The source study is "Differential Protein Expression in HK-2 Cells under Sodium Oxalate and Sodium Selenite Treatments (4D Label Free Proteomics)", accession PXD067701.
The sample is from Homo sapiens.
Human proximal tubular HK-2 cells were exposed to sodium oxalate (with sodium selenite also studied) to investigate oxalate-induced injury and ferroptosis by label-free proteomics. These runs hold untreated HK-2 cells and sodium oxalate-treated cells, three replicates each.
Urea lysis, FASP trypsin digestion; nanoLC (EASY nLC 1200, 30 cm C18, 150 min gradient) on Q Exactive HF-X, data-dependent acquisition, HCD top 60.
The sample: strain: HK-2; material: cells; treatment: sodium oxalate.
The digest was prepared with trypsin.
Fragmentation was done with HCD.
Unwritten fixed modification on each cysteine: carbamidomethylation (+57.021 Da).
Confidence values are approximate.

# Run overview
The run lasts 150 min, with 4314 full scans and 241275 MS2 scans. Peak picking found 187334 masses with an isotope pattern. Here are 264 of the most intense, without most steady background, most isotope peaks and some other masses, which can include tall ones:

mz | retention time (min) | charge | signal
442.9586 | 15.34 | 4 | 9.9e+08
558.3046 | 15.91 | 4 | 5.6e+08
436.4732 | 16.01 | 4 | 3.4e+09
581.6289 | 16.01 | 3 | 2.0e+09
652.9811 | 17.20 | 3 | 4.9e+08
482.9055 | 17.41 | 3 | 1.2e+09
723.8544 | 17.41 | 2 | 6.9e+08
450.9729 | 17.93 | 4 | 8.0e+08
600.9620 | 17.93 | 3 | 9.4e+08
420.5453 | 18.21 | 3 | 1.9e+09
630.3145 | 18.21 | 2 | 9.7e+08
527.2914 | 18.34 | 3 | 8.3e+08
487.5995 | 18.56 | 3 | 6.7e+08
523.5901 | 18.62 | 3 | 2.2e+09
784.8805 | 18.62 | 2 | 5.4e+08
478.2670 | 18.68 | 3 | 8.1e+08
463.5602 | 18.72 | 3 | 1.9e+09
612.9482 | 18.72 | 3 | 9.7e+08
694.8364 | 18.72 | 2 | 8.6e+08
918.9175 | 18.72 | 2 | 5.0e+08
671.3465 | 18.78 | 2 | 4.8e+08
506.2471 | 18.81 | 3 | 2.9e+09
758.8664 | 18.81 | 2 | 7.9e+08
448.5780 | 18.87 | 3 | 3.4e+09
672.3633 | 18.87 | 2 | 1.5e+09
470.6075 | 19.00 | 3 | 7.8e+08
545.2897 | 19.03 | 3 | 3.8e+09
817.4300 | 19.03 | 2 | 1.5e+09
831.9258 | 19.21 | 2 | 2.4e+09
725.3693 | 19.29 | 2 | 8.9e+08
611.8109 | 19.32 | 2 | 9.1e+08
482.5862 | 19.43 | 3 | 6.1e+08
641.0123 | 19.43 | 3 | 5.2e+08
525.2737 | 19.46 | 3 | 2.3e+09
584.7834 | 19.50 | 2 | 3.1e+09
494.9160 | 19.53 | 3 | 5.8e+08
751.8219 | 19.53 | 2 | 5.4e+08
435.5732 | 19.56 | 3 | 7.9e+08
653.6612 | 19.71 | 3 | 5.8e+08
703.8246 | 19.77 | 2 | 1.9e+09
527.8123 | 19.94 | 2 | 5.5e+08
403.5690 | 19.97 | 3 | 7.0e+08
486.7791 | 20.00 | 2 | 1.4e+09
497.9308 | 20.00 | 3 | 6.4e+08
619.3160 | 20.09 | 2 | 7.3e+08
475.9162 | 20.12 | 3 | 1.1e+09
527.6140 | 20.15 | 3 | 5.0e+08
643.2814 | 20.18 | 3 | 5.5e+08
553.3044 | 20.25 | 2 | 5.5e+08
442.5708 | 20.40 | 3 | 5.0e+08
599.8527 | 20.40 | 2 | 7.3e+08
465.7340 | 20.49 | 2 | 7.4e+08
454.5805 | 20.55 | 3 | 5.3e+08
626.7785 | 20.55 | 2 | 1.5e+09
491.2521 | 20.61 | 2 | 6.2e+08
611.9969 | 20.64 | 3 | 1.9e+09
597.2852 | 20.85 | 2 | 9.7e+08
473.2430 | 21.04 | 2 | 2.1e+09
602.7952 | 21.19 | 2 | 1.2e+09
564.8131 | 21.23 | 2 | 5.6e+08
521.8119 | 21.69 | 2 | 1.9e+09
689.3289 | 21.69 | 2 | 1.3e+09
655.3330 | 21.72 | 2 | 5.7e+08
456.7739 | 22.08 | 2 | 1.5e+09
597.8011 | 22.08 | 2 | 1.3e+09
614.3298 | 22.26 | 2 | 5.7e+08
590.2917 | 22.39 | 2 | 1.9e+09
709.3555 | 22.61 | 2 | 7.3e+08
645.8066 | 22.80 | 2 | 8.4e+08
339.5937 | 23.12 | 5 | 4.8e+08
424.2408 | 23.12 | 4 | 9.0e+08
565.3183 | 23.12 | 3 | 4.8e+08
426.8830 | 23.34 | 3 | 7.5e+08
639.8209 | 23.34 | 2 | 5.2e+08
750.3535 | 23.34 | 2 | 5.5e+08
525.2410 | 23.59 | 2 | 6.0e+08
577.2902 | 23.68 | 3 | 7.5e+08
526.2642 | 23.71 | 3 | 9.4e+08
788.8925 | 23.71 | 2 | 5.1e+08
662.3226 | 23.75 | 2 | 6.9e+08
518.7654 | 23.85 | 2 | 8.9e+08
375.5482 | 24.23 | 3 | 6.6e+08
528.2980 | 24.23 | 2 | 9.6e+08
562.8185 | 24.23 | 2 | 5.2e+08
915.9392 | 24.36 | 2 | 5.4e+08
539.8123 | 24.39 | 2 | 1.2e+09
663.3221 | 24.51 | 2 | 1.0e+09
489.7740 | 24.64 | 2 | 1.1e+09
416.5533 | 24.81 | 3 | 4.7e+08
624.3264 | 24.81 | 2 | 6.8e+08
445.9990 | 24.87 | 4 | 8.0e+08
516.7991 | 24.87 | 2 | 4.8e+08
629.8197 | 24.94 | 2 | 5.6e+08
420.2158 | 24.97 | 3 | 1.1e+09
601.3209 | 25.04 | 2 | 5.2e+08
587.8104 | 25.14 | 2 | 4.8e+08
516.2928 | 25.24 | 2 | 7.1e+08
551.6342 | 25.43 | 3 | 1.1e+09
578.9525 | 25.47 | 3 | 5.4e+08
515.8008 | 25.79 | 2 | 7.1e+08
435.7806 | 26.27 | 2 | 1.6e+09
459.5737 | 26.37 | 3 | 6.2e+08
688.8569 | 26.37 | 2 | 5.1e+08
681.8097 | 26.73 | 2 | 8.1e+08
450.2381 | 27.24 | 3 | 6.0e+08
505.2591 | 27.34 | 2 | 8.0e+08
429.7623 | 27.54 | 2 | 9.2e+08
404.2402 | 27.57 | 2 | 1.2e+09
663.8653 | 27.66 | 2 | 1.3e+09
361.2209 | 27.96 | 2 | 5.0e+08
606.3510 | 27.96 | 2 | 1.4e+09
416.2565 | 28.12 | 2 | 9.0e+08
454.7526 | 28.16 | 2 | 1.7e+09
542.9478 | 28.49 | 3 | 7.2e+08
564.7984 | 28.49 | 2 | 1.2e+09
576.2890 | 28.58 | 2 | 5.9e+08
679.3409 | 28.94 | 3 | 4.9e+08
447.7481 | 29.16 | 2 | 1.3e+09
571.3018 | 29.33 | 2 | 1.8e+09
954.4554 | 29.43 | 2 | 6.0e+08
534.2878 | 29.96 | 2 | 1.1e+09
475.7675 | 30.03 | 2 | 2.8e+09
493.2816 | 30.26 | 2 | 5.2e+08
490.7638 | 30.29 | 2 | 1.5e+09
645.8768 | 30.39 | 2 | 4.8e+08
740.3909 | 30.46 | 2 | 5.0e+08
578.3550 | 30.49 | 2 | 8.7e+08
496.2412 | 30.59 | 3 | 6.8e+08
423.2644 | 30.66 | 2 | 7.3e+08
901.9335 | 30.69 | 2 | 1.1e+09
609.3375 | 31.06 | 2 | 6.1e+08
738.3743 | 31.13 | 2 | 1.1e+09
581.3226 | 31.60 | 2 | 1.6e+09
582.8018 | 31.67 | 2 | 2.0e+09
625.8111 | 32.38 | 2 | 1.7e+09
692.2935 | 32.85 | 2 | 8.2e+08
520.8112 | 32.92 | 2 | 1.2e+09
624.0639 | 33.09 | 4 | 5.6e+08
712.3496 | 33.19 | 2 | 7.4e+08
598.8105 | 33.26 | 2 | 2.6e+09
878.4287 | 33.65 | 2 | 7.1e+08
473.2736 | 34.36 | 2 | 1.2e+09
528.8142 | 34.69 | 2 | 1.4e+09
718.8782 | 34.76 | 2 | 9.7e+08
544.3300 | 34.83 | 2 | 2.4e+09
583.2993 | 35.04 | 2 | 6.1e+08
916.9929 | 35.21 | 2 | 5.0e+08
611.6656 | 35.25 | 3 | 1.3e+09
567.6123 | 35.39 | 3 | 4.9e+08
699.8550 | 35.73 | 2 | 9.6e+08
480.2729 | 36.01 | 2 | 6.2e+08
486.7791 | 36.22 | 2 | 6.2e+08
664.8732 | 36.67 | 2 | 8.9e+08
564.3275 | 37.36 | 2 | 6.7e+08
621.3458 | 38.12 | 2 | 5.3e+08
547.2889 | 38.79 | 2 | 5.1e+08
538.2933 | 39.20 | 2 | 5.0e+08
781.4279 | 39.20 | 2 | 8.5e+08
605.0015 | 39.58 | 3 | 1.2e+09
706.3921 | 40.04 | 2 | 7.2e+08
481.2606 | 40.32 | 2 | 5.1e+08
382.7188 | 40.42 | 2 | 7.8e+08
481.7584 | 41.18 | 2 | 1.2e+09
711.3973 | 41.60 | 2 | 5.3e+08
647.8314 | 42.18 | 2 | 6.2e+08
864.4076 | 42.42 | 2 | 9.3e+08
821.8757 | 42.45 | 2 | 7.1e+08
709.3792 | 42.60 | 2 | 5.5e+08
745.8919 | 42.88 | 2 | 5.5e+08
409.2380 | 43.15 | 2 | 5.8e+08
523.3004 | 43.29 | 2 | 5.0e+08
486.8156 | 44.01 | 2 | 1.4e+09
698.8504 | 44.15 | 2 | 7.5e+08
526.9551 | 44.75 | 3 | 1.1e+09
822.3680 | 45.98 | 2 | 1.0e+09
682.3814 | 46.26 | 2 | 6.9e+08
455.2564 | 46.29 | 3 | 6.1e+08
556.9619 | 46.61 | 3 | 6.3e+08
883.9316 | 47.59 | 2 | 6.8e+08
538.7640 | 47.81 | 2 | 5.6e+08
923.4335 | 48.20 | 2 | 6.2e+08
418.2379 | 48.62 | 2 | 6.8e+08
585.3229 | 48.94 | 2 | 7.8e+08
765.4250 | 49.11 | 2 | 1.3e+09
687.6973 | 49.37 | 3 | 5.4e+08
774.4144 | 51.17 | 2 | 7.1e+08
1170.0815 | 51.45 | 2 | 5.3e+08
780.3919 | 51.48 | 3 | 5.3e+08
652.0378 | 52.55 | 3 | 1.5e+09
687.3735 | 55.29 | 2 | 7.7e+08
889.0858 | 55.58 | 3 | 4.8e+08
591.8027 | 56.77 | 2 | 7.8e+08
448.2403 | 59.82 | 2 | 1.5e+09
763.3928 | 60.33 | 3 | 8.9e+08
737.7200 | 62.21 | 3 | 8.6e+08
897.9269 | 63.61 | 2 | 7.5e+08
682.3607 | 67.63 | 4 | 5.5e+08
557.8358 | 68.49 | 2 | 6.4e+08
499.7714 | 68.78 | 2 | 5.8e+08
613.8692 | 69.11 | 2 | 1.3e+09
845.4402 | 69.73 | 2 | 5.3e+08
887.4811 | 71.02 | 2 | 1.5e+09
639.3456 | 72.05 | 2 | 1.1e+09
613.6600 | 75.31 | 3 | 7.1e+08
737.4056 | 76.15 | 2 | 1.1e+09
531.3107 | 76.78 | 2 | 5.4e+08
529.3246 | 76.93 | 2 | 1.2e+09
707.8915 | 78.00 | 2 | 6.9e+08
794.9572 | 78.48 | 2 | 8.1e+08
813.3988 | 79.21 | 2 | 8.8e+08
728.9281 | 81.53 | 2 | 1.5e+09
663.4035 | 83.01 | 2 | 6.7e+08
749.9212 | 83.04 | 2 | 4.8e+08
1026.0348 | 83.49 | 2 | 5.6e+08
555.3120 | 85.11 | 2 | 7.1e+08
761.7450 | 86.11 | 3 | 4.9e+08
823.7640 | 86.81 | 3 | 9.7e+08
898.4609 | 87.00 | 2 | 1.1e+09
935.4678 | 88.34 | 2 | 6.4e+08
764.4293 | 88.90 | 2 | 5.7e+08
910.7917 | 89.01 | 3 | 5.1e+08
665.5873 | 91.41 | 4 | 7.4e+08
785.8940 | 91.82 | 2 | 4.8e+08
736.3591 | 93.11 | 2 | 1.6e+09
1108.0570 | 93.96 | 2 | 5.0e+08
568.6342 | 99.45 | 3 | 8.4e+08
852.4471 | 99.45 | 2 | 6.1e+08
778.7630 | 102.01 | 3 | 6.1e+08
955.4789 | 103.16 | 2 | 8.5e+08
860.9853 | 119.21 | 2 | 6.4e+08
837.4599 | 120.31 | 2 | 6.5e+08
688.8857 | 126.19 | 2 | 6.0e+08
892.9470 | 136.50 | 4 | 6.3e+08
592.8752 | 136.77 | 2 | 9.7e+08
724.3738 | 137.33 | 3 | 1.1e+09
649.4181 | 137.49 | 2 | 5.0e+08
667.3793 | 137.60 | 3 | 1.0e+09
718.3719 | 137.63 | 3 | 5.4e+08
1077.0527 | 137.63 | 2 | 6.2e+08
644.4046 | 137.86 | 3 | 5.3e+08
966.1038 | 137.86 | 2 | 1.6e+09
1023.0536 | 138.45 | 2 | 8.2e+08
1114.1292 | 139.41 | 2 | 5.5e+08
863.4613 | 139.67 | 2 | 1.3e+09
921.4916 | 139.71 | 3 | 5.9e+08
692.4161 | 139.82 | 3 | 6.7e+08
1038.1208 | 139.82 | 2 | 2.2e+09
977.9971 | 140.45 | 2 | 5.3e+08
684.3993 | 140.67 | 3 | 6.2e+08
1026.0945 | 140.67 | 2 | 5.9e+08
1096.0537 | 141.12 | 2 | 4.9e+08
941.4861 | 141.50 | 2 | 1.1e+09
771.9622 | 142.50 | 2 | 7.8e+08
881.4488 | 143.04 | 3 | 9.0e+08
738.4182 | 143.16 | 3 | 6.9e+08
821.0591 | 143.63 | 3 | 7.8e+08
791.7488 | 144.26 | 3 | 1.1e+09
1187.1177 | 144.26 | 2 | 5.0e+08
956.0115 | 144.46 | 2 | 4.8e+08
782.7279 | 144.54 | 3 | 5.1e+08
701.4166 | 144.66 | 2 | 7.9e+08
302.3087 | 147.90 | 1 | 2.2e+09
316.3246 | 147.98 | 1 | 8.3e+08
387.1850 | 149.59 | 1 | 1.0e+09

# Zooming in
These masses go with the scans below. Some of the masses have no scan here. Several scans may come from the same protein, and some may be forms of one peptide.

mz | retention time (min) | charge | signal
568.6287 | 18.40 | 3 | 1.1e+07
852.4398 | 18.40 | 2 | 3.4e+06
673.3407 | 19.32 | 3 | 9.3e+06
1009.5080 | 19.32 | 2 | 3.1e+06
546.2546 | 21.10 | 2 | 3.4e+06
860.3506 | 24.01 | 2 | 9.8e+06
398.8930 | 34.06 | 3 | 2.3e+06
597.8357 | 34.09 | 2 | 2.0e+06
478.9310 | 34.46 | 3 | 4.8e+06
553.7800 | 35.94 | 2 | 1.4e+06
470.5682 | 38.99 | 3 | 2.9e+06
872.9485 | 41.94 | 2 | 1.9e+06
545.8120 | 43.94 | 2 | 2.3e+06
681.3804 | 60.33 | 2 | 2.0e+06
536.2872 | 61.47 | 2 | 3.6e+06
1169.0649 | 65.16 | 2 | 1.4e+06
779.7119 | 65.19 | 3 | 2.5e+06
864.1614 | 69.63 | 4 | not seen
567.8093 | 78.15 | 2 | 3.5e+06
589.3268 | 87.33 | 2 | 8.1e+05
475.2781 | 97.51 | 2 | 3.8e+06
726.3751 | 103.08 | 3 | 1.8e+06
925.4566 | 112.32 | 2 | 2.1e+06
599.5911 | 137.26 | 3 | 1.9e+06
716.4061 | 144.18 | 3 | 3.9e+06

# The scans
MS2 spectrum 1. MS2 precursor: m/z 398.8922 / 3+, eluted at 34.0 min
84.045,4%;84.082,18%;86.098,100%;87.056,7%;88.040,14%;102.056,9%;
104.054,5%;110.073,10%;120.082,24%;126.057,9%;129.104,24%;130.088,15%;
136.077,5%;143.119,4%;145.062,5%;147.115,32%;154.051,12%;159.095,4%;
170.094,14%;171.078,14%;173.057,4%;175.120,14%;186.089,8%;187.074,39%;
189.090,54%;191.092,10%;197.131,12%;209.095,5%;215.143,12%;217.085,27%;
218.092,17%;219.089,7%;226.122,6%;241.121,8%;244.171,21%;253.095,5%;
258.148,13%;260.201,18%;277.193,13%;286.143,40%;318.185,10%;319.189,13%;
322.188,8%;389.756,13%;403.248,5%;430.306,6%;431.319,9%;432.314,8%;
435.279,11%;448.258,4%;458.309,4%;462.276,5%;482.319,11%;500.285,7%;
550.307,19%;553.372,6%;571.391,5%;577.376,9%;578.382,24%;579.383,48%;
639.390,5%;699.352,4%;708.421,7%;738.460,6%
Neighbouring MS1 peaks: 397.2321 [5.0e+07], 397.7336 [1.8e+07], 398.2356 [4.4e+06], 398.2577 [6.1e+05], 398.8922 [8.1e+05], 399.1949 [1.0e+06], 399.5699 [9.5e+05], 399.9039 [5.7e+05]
Peak labels: 147.115 = y1+, 260.201 = y2+, 639.390 = y5+, 738.460 = y6+, 462.276 = y8++, 173.057 = b2+, 129.104 = y1-H2O+, 130.088 = y1-NH3+, 88.040 = a1+, 145.062 = a2+, 84.045 = immonium E-H2O, 84.082 = immonium K-NH3, 86.098 = immonium L/I, 87.056 = immonium N, 102.056 = immonium E, 110.073 = immonium H
Top hit: DGVANVEHILK (favoured, 80%)

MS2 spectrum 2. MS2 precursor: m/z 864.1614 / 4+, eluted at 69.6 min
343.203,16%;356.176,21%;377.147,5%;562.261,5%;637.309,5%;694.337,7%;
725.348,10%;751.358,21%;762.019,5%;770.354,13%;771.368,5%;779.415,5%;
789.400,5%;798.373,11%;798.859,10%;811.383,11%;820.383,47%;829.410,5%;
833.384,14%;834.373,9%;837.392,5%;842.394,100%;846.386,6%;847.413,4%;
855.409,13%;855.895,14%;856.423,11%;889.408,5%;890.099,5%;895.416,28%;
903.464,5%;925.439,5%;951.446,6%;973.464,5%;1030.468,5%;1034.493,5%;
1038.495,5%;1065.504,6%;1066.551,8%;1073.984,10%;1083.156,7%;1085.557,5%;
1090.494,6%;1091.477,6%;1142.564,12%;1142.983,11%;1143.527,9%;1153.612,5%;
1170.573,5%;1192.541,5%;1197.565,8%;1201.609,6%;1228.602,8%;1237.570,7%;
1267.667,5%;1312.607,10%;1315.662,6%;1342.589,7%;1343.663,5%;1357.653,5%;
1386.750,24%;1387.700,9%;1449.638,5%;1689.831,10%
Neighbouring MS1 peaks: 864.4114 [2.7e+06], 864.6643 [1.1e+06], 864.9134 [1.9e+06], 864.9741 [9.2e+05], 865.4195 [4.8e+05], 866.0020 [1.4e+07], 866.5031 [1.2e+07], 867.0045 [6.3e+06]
Peak labels: 903.464 = y7+, 1066.551 = y8+, 1197.565 = y9+, 1312.607 = y10+, 1449.638 = y11+, 837.392 = y13++, 1030.468 = y17++, 1073.984 = y18++, 762.019 = y19+++, 895.416 = y23+++, 846.386 = y29++++, 356.176 = b3+, 770.354 = b7+, 1170.573 = b11+, 834.373 = b16++, 637.309 = b6-H2O+, 925.439 = b18-H2O++, 1142.564 = a11+
Top hit: AHFLDADPGFVHSDGTISHHDMYDYLHLSR (probable, 90%)

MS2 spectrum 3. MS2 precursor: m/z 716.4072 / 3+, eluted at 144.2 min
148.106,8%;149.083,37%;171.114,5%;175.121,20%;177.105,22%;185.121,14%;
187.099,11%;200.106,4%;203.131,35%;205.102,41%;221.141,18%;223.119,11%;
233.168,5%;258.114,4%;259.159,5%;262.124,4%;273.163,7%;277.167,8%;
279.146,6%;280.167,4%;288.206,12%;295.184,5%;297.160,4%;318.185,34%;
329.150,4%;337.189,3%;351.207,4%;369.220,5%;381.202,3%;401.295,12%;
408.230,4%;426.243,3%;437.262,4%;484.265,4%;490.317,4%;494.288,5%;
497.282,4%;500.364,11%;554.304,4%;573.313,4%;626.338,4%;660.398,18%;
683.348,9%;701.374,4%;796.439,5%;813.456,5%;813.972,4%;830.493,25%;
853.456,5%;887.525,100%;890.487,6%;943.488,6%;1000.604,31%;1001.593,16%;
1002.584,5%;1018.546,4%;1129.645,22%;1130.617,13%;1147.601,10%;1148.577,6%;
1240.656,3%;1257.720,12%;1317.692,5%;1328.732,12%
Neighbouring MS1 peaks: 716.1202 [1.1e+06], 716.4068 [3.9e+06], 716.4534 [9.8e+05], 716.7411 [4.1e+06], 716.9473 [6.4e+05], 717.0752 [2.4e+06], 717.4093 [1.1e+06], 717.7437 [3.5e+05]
Peak labels: 175.121 = y1+, 288.206 = y2+, 401.295 = y3+, 500.364 = y4+, 660.398 = y5+, 830.493 = y7+, 887.525 = y8+, 1000.604 = y9+, 1129.645 = y10+, 1257.720 = y11+, 1328.732 = y12+, 813.456 = y15++, 205.102 = b2+, 318.185 = b3+, 890.487 = b9+, 1018.546 = b10+, 1147.601 = b11+, 1317.692 = b13+, 1240.656 = y11-NH3+, 177.105 = a2+, 171.114 = int. LG, 200.106 = int. AQ, 329.150 = int. AQE, 369.220 = int. PSLA, 408.230 = int. FLF
Top hit: GFLFGPSLAQELGLGCVLIR (secure, 99%)

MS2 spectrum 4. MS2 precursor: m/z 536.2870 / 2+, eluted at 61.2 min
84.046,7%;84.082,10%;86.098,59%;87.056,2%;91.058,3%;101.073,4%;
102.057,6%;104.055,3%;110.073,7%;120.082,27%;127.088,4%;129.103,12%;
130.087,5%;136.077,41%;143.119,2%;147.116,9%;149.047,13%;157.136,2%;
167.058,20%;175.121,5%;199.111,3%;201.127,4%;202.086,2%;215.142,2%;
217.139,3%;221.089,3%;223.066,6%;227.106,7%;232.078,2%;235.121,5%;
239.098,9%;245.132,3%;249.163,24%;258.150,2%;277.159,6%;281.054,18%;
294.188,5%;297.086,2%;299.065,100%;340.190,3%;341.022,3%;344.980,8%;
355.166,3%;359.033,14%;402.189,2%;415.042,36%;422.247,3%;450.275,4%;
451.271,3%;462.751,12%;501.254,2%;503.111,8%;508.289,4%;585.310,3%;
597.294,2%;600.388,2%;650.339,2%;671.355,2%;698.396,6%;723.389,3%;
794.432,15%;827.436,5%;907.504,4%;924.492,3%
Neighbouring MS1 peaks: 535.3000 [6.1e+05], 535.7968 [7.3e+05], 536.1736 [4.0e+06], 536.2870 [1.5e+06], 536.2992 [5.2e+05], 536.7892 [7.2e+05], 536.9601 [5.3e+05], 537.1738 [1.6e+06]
Peak labels: 147.116 = y1+, 422.247 = y3+, 585.310 = y4+, 698.396 = y5+, 827.436 = y6+, 924.492 = y7+, 462.751 = y7++, 245.132 = b2+, 650.339 = b5+, 129.103 = y1-H2O+, 130.087 = y1-NH3+, 258.150 = y2-NH3+, 217.139 = a2+, 340.190 = int. PEL, 84.046 = immonium E-H2O, 84.082 = immonium K-NH3, 86.098 = immonium L/I, 101.073 = immonium Q, 102.057 = immonium E, 120.082 = immonium F, 136.077 = immonium Y
Top hit: FPELYFQK (probable, 90%)

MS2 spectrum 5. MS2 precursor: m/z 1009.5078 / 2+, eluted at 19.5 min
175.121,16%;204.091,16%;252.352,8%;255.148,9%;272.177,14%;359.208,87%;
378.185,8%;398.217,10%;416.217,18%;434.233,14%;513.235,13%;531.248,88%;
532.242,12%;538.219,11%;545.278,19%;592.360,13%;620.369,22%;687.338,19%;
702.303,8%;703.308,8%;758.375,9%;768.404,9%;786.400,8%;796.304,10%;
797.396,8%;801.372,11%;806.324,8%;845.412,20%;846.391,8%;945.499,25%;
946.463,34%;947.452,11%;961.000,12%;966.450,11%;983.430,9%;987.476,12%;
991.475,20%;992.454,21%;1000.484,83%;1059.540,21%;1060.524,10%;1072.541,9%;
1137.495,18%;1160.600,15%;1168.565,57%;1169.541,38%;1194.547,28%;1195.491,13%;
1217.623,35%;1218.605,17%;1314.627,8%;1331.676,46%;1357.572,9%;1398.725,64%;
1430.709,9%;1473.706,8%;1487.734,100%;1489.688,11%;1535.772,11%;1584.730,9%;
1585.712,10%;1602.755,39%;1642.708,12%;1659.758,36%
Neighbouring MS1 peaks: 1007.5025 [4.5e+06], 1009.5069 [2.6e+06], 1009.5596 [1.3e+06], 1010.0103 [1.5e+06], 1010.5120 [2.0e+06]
Peak labels: 175.121 = y1+, 272.177 = y2+, 359.208 = y3+, 545.278 = y5+, 758.375 = y7+, 845.412 = y8+, 946.463 = y9+, 1059.540 = y10+, 1160.600 = y11+, 1217.623 = y12+, 1331.676 = y13+, 1430.709 = y14+, 1487.734 = y15+, 1602.755 = y16+, 416.217 = b4+, 531.248 = b5+, 687.338 = b7+, 801.372 = b8+, 1072.541 = b11+, 1473.706 = b15+, 1659.758 = b17+, 255.148 = y2-NH3+, 1314.627 = y13-NH3+, 1584.730 = y16-H2O+, 513.235 = b5-H2O+, 1000.484 = p-H2O++
Top hit: KGTEN[+0.9840]GVNGTLTSNVADSPR (secure, 99%)

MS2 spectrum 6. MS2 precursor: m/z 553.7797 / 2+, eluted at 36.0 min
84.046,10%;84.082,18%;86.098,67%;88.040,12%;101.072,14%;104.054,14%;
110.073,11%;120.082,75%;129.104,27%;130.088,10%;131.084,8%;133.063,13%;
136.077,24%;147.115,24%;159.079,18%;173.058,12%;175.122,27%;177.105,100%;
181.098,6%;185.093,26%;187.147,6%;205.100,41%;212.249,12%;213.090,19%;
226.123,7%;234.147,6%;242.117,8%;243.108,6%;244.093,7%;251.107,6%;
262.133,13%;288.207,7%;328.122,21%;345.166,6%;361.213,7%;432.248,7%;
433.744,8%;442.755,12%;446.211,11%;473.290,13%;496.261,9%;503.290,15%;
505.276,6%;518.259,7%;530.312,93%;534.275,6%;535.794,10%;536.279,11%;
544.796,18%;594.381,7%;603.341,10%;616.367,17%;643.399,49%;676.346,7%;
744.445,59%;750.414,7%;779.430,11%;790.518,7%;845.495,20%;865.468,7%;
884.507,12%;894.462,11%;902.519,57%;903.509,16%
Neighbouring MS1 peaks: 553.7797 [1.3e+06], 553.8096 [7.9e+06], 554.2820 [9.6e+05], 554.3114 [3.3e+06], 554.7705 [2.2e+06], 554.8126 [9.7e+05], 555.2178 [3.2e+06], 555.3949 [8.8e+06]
Peak labels: 147.115 = y1+, 361.213 = y3+, 432.248 = y4+, 503.290 = y5+, 616.367 = y6+, 779.430 = y7+, 894.462 = y8+, 496.261 = y9++, 213.090 = b2+, 328.122 = b3+, 129.104 = y1-H2O+, 130.088 = y1-NH3+, 88.040 = a1+, 185.093 = a2+, 84.082 = immonium K-NH3, 86.098 = immonium L/I, 136.077 = immonium Y
Top hit: DPDYLAAVDK (secure, 99%)

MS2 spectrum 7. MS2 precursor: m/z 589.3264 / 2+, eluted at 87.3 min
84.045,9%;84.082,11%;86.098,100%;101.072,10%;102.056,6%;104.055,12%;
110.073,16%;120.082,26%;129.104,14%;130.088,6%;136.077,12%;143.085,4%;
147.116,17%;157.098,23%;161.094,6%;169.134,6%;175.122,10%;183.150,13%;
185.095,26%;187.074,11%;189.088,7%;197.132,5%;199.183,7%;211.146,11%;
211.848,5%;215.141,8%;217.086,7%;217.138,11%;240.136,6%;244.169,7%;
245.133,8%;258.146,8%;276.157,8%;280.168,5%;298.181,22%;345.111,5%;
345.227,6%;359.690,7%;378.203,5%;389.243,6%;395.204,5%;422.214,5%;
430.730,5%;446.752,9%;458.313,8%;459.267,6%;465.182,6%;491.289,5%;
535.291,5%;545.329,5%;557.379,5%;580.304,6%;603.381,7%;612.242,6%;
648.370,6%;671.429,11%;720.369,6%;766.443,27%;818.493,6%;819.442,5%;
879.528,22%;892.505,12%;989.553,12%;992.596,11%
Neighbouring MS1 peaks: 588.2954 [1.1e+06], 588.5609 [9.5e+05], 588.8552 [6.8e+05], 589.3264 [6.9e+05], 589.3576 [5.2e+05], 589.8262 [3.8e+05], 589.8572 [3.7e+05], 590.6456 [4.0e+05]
Peak labels: 175.122 = y1+, 345.227 = y3+, 458.313 = y4+, 557.379 = y5+, 671.429 = y6+, 818.493 = y7+, 989.553 = y9+, 189.088 = b2+, 161.094 = a2+, 86.098 = immonium L/I, 120.082 = immonium F
Top hit: STGNFNVLAVR (probable, 90%)

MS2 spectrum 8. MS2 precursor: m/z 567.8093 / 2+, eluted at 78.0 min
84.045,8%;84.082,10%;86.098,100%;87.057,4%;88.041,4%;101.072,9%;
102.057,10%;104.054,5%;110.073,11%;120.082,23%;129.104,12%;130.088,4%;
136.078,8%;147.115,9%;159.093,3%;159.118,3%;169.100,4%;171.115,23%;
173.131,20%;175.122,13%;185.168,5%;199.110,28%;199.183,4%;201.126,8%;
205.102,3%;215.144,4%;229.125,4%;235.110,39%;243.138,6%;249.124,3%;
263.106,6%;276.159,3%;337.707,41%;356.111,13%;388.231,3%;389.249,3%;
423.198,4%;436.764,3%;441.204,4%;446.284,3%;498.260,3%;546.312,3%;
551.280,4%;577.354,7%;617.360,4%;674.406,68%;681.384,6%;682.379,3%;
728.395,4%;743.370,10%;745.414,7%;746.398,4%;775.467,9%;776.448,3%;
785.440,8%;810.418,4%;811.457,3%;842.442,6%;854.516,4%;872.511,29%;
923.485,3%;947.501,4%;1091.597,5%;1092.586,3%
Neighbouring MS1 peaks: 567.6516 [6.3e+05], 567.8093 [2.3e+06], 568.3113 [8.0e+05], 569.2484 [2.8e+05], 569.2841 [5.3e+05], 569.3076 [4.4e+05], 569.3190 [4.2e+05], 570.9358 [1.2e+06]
Peak labels: 175.122 = y1+, 577.354 = y5+, 674.406 = y6+, 337.707 = y6++, 388.231 = y7++, 872.511 = y8+, 436.764 = y8++, 263.106 = b2+, 88.041 = a1+, 235.110 = a2+, 120.082 = immonium F
Top hit: DFPTPGVVFR (secure, 99%)

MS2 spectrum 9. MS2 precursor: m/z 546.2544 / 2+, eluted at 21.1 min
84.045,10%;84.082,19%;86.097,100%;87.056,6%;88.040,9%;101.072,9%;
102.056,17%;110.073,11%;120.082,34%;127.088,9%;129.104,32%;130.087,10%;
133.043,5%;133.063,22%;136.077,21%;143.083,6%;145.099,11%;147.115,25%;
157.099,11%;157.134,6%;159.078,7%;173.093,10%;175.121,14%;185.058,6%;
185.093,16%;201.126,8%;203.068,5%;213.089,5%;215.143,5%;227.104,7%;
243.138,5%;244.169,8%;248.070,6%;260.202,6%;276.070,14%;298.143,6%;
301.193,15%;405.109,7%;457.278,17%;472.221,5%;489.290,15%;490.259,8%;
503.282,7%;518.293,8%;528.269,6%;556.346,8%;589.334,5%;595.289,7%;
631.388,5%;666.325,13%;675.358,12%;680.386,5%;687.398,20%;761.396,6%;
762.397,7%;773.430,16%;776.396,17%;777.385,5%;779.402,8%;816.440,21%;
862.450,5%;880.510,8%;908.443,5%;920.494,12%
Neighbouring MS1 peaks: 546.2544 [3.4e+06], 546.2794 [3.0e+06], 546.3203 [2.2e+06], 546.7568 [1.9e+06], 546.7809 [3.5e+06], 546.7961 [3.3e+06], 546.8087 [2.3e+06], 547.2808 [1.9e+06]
Peak labels: 147.115 = y1+, 244.169 = y2+, 301.193 = y3+, 457.278 = y5+, 556.346 = y6+, 687.398 = y7+, 816.440 = y8+, 276.070 = b2+, 405.109 = b3+, 129.104 = y1-H2O+, 130.087 = y1-NH3+, 88.040 = a1+, 248.070 = a2+, 84.045 = immonium E-H2O, 84.082 = immonium K-NH3, 102.056 = immonium E
Top hit: DCEMVGVGPK (secure, 99%)

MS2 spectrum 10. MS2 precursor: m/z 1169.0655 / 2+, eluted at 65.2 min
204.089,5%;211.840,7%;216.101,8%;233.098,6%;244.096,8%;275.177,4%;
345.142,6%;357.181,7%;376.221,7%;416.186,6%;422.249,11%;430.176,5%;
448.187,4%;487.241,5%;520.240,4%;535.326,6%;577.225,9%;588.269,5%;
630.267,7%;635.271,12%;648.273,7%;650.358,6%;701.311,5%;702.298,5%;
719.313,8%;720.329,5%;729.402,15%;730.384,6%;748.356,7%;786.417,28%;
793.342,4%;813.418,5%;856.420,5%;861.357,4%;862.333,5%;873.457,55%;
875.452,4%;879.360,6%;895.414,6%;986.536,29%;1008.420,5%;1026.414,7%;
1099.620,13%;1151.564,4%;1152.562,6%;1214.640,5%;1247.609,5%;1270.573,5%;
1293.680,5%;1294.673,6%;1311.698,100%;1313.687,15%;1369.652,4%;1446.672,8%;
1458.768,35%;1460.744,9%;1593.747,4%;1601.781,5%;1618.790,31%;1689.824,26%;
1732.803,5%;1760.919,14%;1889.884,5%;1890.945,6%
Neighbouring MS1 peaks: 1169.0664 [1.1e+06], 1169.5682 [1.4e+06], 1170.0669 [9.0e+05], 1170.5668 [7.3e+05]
Peak labels: 275.177 = y2+, 376.221 = y3+, 729.402 = y6+, 786.417 = y7+, 873.457 = y8+, 986.536 = y9+, 1099.620 = y10+, 1214.640 = y11+, 1311.698 = y12+, 1458.768 = y13+, 1618.790 = y14+, 1689.824 = y15+, 1889.884 = y17+, 233.098 = b2+, 448.187 = b4+, 577.225 = b5+, 648.273 = b6+, 719.313 = b7+, 1026.414 = b9+, 856.420 = y8-NH3+, 1293.680 = y12-H2O+, 1294.673 = y12-NH3+, 1601.781 = y14-NH3+, 430.176 = b4-H2O+, 630.267 = b6-H2O+, 701.311 = b7-H2O+, 1446.672 = b13-H2O+, 216.101 = int. SQ, 345.142 = int. SQE
Top hit: MTSQEAACFPDIISGPQQTQK (secure, 99%)

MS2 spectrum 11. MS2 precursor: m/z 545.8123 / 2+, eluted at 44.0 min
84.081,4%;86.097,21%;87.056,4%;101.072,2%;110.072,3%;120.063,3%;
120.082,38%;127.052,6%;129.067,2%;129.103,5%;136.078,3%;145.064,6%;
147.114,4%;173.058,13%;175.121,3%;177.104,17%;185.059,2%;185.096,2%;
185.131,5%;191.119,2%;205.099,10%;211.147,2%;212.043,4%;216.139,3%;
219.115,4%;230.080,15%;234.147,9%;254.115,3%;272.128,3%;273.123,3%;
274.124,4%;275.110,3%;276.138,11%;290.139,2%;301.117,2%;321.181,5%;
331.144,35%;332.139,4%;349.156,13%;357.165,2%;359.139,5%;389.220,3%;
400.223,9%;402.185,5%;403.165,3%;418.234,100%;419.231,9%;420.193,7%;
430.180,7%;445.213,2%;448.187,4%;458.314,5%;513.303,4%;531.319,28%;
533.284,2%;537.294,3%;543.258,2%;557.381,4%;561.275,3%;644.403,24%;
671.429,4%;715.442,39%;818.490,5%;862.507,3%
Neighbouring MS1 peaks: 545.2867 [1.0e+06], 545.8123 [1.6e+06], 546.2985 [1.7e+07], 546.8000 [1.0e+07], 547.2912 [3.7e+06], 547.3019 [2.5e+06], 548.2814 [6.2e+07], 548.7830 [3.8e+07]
Compared with scan 7, this peptide measures about 87.03 Da lighter. The peaks in common include scan 7's y1+, y4+, y5+, y6+ and y7+.
Peak labels: 175.121 = y1+, 458.314 = y4+, 557.381 = y5+, 671.429 = y6+, 818.490 = y7+, 273.123 = b3+, 420.193 = b4+, 402.185 = b4-H2O+, 403.165 = b4-NH3+, 537.294 = p-NH3++, 86.097 = immonium L/I, 87.056 = immonium N, 120.082 = immonium F
Top hit: TGNFNVLAVR (favoured, 75%)

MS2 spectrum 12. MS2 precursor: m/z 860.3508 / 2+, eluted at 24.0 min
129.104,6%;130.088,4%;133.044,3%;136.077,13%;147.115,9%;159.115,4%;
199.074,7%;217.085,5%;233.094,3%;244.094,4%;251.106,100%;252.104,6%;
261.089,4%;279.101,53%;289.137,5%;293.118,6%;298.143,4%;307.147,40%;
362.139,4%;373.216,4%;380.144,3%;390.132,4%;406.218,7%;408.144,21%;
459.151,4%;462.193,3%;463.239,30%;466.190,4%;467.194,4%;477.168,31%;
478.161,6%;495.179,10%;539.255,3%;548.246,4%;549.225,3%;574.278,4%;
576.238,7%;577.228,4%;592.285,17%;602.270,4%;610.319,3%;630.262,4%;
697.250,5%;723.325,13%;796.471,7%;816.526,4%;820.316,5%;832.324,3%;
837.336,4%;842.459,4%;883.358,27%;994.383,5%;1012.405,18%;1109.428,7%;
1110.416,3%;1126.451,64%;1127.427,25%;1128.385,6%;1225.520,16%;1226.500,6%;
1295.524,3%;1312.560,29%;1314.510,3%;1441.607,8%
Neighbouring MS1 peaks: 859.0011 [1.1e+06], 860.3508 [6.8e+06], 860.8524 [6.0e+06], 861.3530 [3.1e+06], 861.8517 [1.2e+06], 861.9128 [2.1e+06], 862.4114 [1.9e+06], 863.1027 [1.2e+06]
Peak labels: 147.115 = y1+, 307.147 = y2+, 406.218 = y3+, 463.239 = y4+, 592.285 = y5+, 723.325 = y6+, 883.358 = y7+, 1012.405 = y8+, 1126.451 = y9+, 1225.520 = y10+, 1312.560 = y11+, 279.101 = b2+, 408.144 = b3+, 495.179 = b4+, 837.336 = b7+, 129.104 = y1-H2O+, 130.088 = y1-NH3+, 289.137 = y2-H2O+, 574.278 = y5-H2O+, 994.383 = y8-H2O+, 1109.428 = y9-NH3+, 1295.524 = y11-NH3+, 261.089 = b2-H2O+, 390.132 = b3-H2O+, 477.168 = b4-H2O+, 576.238 = b5-H2O+, 820.316 = b7-NH3+, 251.106 = a2+, 199.074 = int. ES-H2O, 217.085 = int. ES, 244.094 = int. NE, 293.118 = int. YE, 133.044 = immonium C(cam), 136.077 = immonium Y
Top hit: DYESVNECMEGVCK (secure, 99%)

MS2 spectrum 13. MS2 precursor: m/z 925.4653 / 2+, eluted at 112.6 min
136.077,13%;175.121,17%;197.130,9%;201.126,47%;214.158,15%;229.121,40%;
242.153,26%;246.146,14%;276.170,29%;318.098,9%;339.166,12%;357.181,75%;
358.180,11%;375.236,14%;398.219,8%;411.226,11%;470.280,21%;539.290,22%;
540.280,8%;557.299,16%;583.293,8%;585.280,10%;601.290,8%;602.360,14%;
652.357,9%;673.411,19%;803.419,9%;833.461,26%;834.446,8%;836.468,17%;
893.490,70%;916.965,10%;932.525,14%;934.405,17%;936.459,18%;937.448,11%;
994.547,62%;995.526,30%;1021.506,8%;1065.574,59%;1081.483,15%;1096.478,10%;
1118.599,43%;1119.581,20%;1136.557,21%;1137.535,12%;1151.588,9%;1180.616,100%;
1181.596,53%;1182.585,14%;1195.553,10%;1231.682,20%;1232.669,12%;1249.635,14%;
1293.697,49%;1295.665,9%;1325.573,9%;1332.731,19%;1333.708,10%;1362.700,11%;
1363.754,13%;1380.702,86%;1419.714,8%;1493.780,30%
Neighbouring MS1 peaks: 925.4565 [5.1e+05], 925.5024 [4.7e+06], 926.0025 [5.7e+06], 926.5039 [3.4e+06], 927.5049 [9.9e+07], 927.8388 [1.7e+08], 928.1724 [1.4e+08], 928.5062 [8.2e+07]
Peak labels: no assignments
Top hit: not identified

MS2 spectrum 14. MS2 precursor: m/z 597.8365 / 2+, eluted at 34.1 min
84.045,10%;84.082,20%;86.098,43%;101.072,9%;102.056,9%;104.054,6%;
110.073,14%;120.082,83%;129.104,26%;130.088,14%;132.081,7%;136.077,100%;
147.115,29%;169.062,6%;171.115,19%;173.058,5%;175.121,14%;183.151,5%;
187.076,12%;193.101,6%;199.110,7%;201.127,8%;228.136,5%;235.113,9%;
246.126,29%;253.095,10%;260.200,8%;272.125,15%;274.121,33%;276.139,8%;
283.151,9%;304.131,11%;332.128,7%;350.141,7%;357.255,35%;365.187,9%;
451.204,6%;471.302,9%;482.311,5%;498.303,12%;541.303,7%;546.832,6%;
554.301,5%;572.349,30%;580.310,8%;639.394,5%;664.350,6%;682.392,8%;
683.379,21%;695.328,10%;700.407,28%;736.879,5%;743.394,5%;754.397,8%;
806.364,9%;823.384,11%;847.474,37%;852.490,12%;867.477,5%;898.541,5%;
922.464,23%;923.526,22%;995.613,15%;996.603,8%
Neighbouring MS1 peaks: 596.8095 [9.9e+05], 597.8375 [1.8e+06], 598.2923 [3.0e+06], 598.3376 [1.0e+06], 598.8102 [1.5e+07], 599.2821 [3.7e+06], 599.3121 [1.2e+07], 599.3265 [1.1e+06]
Peak labels: 147.115 = y1+, 260.200 = y2+, 639.394 = y5+, 852.490 = y7+, 923.526 = y8+, 173.058 = b2+, 272.125 = b3+, 129.104 = y1-H2O+, 130.088 = y1-NH3+, 84.045 = immonium E-H2O, 84.082 = immonium K-NH3, 86.098 = immonium L/I, 102.056 = immonium E, 110.073 = immonium H
Top hit: DGVANVEHILK (favoured, 80%)

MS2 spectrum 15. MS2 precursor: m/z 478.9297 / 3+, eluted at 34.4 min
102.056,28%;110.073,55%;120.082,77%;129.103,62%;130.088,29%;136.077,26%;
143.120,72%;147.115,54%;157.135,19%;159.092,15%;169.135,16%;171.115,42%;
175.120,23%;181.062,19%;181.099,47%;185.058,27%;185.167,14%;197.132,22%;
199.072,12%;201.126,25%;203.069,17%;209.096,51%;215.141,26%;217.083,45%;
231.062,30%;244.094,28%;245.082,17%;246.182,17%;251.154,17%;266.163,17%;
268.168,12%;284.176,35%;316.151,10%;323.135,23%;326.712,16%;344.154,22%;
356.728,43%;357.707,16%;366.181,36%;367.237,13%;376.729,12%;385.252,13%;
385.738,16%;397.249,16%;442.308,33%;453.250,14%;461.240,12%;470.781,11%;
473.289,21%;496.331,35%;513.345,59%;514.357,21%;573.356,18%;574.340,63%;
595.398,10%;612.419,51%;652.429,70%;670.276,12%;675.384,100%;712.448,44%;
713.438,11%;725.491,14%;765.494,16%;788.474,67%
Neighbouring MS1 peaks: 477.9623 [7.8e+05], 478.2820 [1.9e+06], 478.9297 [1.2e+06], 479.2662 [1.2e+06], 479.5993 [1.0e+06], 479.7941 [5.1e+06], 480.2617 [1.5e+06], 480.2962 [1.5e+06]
Peak labels: 147.115 = y1+, 284.176 = y2+, 397.249 = y3+, 496.331 = y4+, 595.398 = y5+, 652.429 = y6+, 326.712 = y6++, 765.494 = y7+, 670.276 = b6+, 129.103 = y1-H2O+, 130.088 = y1-NH3+, 266.163 = y2-H2O+, 209.096 = b2-H2O+, 323.135 = b3-H2O+, 102.056 = a1+, 110.073 = immonium H
Top hit: EPNEEALGVVLHK (secure, 99%)

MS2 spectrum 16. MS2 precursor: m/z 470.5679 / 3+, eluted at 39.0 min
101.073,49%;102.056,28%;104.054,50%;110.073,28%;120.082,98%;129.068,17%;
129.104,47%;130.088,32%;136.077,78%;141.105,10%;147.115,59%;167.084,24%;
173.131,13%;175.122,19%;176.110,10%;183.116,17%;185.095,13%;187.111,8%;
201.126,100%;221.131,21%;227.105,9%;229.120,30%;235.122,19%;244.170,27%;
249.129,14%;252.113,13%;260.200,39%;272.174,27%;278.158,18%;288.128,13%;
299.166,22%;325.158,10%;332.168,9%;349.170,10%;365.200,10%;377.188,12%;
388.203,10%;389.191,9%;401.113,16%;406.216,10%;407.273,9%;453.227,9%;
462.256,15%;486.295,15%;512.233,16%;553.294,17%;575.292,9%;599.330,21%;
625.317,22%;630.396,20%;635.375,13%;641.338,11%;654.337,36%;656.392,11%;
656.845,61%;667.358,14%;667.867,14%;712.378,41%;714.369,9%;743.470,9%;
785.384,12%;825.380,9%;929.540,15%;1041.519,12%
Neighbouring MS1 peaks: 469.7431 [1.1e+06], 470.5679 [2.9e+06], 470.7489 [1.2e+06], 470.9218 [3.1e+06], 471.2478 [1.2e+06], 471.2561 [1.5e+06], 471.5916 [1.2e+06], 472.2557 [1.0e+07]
Peak labels: 147.115 = y1+, 278.158 = y2+, 406.216 = y3+, 553.294 = y4+, 654.337 = y5+, 785.384 = y6+, 575.292 = y9++, 512.233 = b4+, 625.317 = b5+, 129.104 = y1-H2O+, 130.088 = y1-NH3+, 389.191 = y3-NH3+, 349.170 = int. PHN, 365.200 = int. HNL, 377.188 = int. TFQ, 462.256 = int. PHNL, 101.073 = immonium Q, 104.054 = immonium M, 110.073 = immonium H, 120.082 = immonium F, 136.077 = immonium Y
Top hit: YPHNLMTFQMK (secure, 99%)

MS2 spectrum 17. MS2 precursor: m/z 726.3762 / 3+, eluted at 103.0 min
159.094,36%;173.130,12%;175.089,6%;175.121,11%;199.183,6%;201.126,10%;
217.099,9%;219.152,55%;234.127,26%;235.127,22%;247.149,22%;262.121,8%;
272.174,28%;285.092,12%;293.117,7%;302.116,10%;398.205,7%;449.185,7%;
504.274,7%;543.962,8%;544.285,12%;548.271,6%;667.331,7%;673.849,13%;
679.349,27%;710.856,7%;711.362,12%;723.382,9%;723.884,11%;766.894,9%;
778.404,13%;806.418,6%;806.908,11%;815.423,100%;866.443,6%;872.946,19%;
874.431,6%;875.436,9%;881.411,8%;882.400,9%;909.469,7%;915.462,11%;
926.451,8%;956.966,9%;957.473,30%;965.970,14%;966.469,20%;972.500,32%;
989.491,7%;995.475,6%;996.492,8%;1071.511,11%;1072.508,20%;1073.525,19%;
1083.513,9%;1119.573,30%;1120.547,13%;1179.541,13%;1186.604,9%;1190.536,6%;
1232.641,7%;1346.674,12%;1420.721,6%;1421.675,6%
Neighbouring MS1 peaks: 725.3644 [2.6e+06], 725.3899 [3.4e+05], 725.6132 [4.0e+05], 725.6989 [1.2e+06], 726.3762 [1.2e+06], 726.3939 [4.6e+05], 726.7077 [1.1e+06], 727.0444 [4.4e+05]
Peak labels: 175.121 = y1+, 679.349 = y7+, 778.404 = y8+, 915.462 = y9+, 972.500 = y10+, 1119.573 = y11+, 1232.641 = y12+, 1346.674 = y13+, 673.849 = y13++, 723.382 = y14++, 766.894 = y15++, 815.423 = y16++, 872.946 = y17++, 965.970 = y18++, 247.149 = b2+, 806.418 = y16-H2O++, 806.908 = y16-NH3++, 956.966 = y18-H2O++, 957.473 = y18-NH3++, 219.152 = a2+, 302.116 = int. WD, 398.205 = int. PSVN, 449.185 = int. FWD, 159.094 = immonium W, 723.884 = y14++ isotope, 966.469 = y18++ isotope
Top hit: VFWDPSVNLFGHVGSTTASR (secure, 99%)

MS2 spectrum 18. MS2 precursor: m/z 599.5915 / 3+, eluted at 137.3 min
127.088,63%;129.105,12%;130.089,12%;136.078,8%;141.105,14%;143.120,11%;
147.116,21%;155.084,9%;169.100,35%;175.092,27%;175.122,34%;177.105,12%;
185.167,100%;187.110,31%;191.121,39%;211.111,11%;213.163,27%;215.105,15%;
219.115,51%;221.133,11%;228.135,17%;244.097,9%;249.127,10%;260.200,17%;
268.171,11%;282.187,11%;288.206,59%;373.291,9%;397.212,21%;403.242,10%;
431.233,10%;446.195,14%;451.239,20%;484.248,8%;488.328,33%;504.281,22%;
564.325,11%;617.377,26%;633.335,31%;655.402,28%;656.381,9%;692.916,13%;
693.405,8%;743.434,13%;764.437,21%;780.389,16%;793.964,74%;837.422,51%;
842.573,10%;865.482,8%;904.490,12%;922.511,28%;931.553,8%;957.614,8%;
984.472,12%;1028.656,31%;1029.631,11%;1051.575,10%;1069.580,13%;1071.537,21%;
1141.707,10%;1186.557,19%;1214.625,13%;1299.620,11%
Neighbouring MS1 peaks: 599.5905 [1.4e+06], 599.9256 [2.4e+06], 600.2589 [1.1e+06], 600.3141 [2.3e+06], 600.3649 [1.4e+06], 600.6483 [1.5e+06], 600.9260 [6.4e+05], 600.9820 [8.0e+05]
Peak labels: 260.200 = y2+, 129.105 = b2++, 130.089 = y1-NH3+, 484.248 = b4-NH3+
Top hit: KKDEDEDDNDDGCLK via the M+1 peak (outside chance, 30%)

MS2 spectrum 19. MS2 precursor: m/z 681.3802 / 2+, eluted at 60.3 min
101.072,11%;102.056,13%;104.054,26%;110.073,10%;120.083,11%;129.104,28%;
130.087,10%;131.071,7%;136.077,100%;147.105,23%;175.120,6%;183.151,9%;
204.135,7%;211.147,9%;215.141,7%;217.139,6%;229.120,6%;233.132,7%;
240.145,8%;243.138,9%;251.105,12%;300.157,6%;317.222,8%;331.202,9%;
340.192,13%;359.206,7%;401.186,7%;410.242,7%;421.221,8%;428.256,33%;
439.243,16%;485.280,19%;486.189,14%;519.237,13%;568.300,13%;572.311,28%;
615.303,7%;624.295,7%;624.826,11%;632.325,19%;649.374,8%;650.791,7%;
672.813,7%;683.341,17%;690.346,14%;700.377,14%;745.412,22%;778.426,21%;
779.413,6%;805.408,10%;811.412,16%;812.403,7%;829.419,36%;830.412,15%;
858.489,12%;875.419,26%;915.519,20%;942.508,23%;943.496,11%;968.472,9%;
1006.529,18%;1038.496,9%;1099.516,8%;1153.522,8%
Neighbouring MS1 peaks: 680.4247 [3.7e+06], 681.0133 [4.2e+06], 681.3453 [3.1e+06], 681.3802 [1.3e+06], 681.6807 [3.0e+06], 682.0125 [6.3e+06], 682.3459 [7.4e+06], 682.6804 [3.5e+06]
Peak labels: 204.135 = y2+, 317.222 = y3+, 624.826 = y12++, 211.147 = b2+, 811.412 = b8+, 129.104 = y1-H2O+, 130.087 = y1-NH3+, 805.408 = y8-NH3+, 183.151 = a2+, 102.056 = immonium E, 136.077 = immonium Y
Top hit: IPTIDAEAYAIGK (uncertain, 55%)

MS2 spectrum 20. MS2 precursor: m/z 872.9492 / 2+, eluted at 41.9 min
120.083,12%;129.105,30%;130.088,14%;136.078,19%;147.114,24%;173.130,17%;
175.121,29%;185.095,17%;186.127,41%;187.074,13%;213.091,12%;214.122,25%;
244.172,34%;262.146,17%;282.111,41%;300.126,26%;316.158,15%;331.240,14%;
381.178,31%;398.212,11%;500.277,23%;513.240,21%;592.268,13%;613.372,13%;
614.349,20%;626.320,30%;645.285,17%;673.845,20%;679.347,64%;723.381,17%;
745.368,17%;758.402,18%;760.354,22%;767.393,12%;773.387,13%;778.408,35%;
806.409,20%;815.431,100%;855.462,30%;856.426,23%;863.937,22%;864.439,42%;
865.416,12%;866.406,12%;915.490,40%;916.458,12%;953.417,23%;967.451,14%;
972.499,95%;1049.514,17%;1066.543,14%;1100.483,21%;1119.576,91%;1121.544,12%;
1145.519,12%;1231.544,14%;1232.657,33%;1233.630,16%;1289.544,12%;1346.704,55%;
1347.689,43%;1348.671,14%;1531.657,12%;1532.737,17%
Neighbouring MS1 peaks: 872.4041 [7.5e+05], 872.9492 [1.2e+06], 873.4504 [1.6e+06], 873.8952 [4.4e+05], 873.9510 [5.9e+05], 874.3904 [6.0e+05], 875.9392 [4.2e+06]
Compared with scan 17, this peptide measures about 432.22 Da lighter. The peaks in common include that scan's y8+, y10+, y11+, y12+, y13+, y13++, y14++ and y16++.
Peak labels: 175.121 = y1+, 262.146 = y2+, 679.347 = y7+, 778.408 = y8+, 915.490 = y9+, 972.499 = y10+, 1119.576 = y11+, 1232.657 = y12+, 1346.704 = y13+, 673.845 = y13++, 723.381 = y14++, 815.431 = y16++, 213.091 = b2+, 300.126 = b3+, 513.240 = b5+, 626.320 = b6+, 773.387 = b7+, 967.451 = b9+, 1066.543 = b10+, 316.158 = y3-NH3+, 758.402 = y15-NH3++, 806.409 = y16-H2O++, 282.111 = b3-H2O+, 381.178 = b4-H2O+, 1049.514 = b10-NH3+, 185.095 = a2+, 863.937 = p-H2O++, 864.439 = p-NH3++, 186.127 = int. VN-CO, 214.122 = int. VN, 120.083 = immonium F
Top hit: DPSVNLFGHVGSTTASR (secure, 99%)

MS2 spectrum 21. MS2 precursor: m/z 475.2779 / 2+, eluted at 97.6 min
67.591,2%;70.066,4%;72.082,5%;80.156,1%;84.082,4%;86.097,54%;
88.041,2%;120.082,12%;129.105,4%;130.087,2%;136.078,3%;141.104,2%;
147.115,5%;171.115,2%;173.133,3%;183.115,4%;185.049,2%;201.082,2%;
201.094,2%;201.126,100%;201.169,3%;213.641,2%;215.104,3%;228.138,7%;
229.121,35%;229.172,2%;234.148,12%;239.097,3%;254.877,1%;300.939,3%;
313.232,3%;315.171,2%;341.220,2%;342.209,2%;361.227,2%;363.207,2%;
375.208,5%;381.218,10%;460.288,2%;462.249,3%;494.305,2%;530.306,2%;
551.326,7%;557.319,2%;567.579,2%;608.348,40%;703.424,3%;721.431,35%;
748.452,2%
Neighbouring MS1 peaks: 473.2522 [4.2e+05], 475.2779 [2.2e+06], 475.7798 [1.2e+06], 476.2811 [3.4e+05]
Peak labels: 147.115 = y1+, 234.148 = y2+, 381.218 = y3+, 494.305 = y4+, 551.326 = y5+, 608.348 = y6+, 721.431 = y7+, 229.121 = b2+, 342.209 = b3+, 129.105 = y1-H2O+, 130.087 = y1-NH3+, 363.207 = y3-H2O+, 703.424 = y7-H2O+, 88.041 = a1+, 201.126 = a2+, 171.115 = int. LG, 228.138 = int. LGG, 375.208 = int. GGLF, 84.082 = immonium K-NH3, 86.097 = immonium L/I, 120.082 = immonium F
Top hit: DLLGGLFSK (secure, 99%)

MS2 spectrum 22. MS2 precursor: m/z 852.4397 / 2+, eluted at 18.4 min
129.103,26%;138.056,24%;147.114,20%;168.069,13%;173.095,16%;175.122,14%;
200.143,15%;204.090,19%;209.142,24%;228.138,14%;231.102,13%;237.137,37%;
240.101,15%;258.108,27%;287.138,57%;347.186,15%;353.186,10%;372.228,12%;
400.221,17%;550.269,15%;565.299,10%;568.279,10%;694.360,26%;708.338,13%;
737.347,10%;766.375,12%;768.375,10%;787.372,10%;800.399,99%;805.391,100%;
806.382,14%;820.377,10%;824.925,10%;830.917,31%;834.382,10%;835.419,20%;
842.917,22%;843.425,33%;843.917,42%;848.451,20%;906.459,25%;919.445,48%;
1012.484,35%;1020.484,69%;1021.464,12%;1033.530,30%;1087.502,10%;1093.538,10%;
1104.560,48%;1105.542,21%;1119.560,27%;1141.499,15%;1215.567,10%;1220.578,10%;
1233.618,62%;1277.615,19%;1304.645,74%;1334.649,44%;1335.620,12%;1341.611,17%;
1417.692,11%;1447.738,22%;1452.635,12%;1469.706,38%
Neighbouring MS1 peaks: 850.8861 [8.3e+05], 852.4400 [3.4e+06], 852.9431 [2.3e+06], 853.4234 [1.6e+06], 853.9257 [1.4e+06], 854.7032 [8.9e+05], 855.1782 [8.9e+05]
Peak labels: 147.114 = y1+, 848.451 = y7+, 1033.530 = y9+, 1104.560 = y10+, 1233.618 = y11+, 1304.645 = y12+, 1417.692 = y13+, 766.375 = y14++, 173.095 = b2+, 287.138 = b3+, 400.221 = b4+, 129.103 = y1-H2O+, 1215.567 = y11-H2O+, 768.375 = b8-NH3+, 372.228 = a4+, 843.425 = p-H2O++, 843.917 = p-NH3++
Top hit: TANLAEANASEEDKIK (secure, 99%)

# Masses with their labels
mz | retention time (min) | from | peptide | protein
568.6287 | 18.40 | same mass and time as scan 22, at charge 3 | TANLAEANASEEDKIK | RBBP6
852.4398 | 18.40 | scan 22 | TANLAEANASEEDKIK | RBBP6
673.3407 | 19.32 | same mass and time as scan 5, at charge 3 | KGTEN[+0.9840]GVNGTLTSNVADSPR | TRAM1
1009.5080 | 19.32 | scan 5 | KGTEN[+0.9840]GVNGTLTSNVADSPR | TRAM1
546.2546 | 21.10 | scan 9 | DCEMVGVGPK | REXO4
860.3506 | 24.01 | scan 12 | DYESVNECMEGVCK | ERH
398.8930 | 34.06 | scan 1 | DGVANVEHILK (uncertain) | NT5C3A, if the peptide is right
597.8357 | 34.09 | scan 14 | DGVANVEHILK (uncertain) | NT5C3A, if the peptide is right
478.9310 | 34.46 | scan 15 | EPNEEALGVVLHK | TIMM44
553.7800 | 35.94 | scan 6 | DPDYLAAVDK | GLB1
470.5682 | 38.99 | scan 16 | YPHNLMTFQMK | TRAM1
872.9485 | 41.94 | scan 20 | DPSVNLFGHVGSTTASR | KDM1A
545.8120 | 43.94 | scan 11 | TGNFNVLAVR (uncertain) | TRAM1, if the peptide is right
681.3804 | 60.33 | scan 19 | IPTIDAEAYAIGK (uncertain) | RBBP6, if the peptide is right
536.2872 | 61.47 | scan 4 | FPELYFQK | TRAM1 (or a close relative)
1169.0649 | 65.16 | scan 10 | MTSQEAACFPDIISGPQQTQK | KDM1A
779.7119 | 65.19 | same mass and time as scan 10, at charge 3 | MTSQEAACFPDIISGPQQTQK | KDM1A
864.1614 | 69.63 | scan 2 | AHFLDADPGFVHSDGTISHHDMYDYLHLSR | PAFAH1B3
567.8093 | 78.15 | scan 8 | DFPTPGVVFR | APRT
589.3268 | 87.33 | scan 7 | STGNFNVLAVR | TRAM1
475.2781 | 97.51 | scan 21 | DLLGGLFSK | TIMM44
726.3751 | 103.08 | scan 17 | VFWDPSVNLFGHVGSTTASR | KDM1A
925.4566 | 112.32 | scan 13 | unassigned | -
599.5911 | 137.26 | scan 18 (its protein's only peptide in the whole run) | KKDEDEDDNDDGCLK via the M+1 peak (only a guess) | CHD5, if the peptide is right (rests on one peptide)
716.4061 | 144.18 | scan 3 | GFLFGPSLAQELGLGCVLIR | APRT

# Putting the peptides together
- Scans 3 and 8: 2 peptides of Adenine phosphoribosyltransferase (APRT, P07741). These scans cover residues 18-27 and 68-87 of its 180 residues.
- Scans 4, 5, 7 and 16: 4 peptides of Translocating chain-associated membrane protein 1 (TRAM1, Q15629). These scans cover residues 156-166, 180-187, 287-297 and 348-367 of its 374 residues. 1 of the peptides could also come from a close relative. Scan 11 may belong here too.
- Scans 10, 17 and 20: 3 peptides of Lysine-specific histone demethylase 1A (KDM1A, O60341). These scans cover residues 188-208 and 669-688 of its 852 residues.
- Scans 15 and 21: 2 peptides of Mitochondrial import inner membrane translocase subunit TIM44 (TIMM44, O43615). These scans cover residues 225-237 and 285-293 of its 452 residues.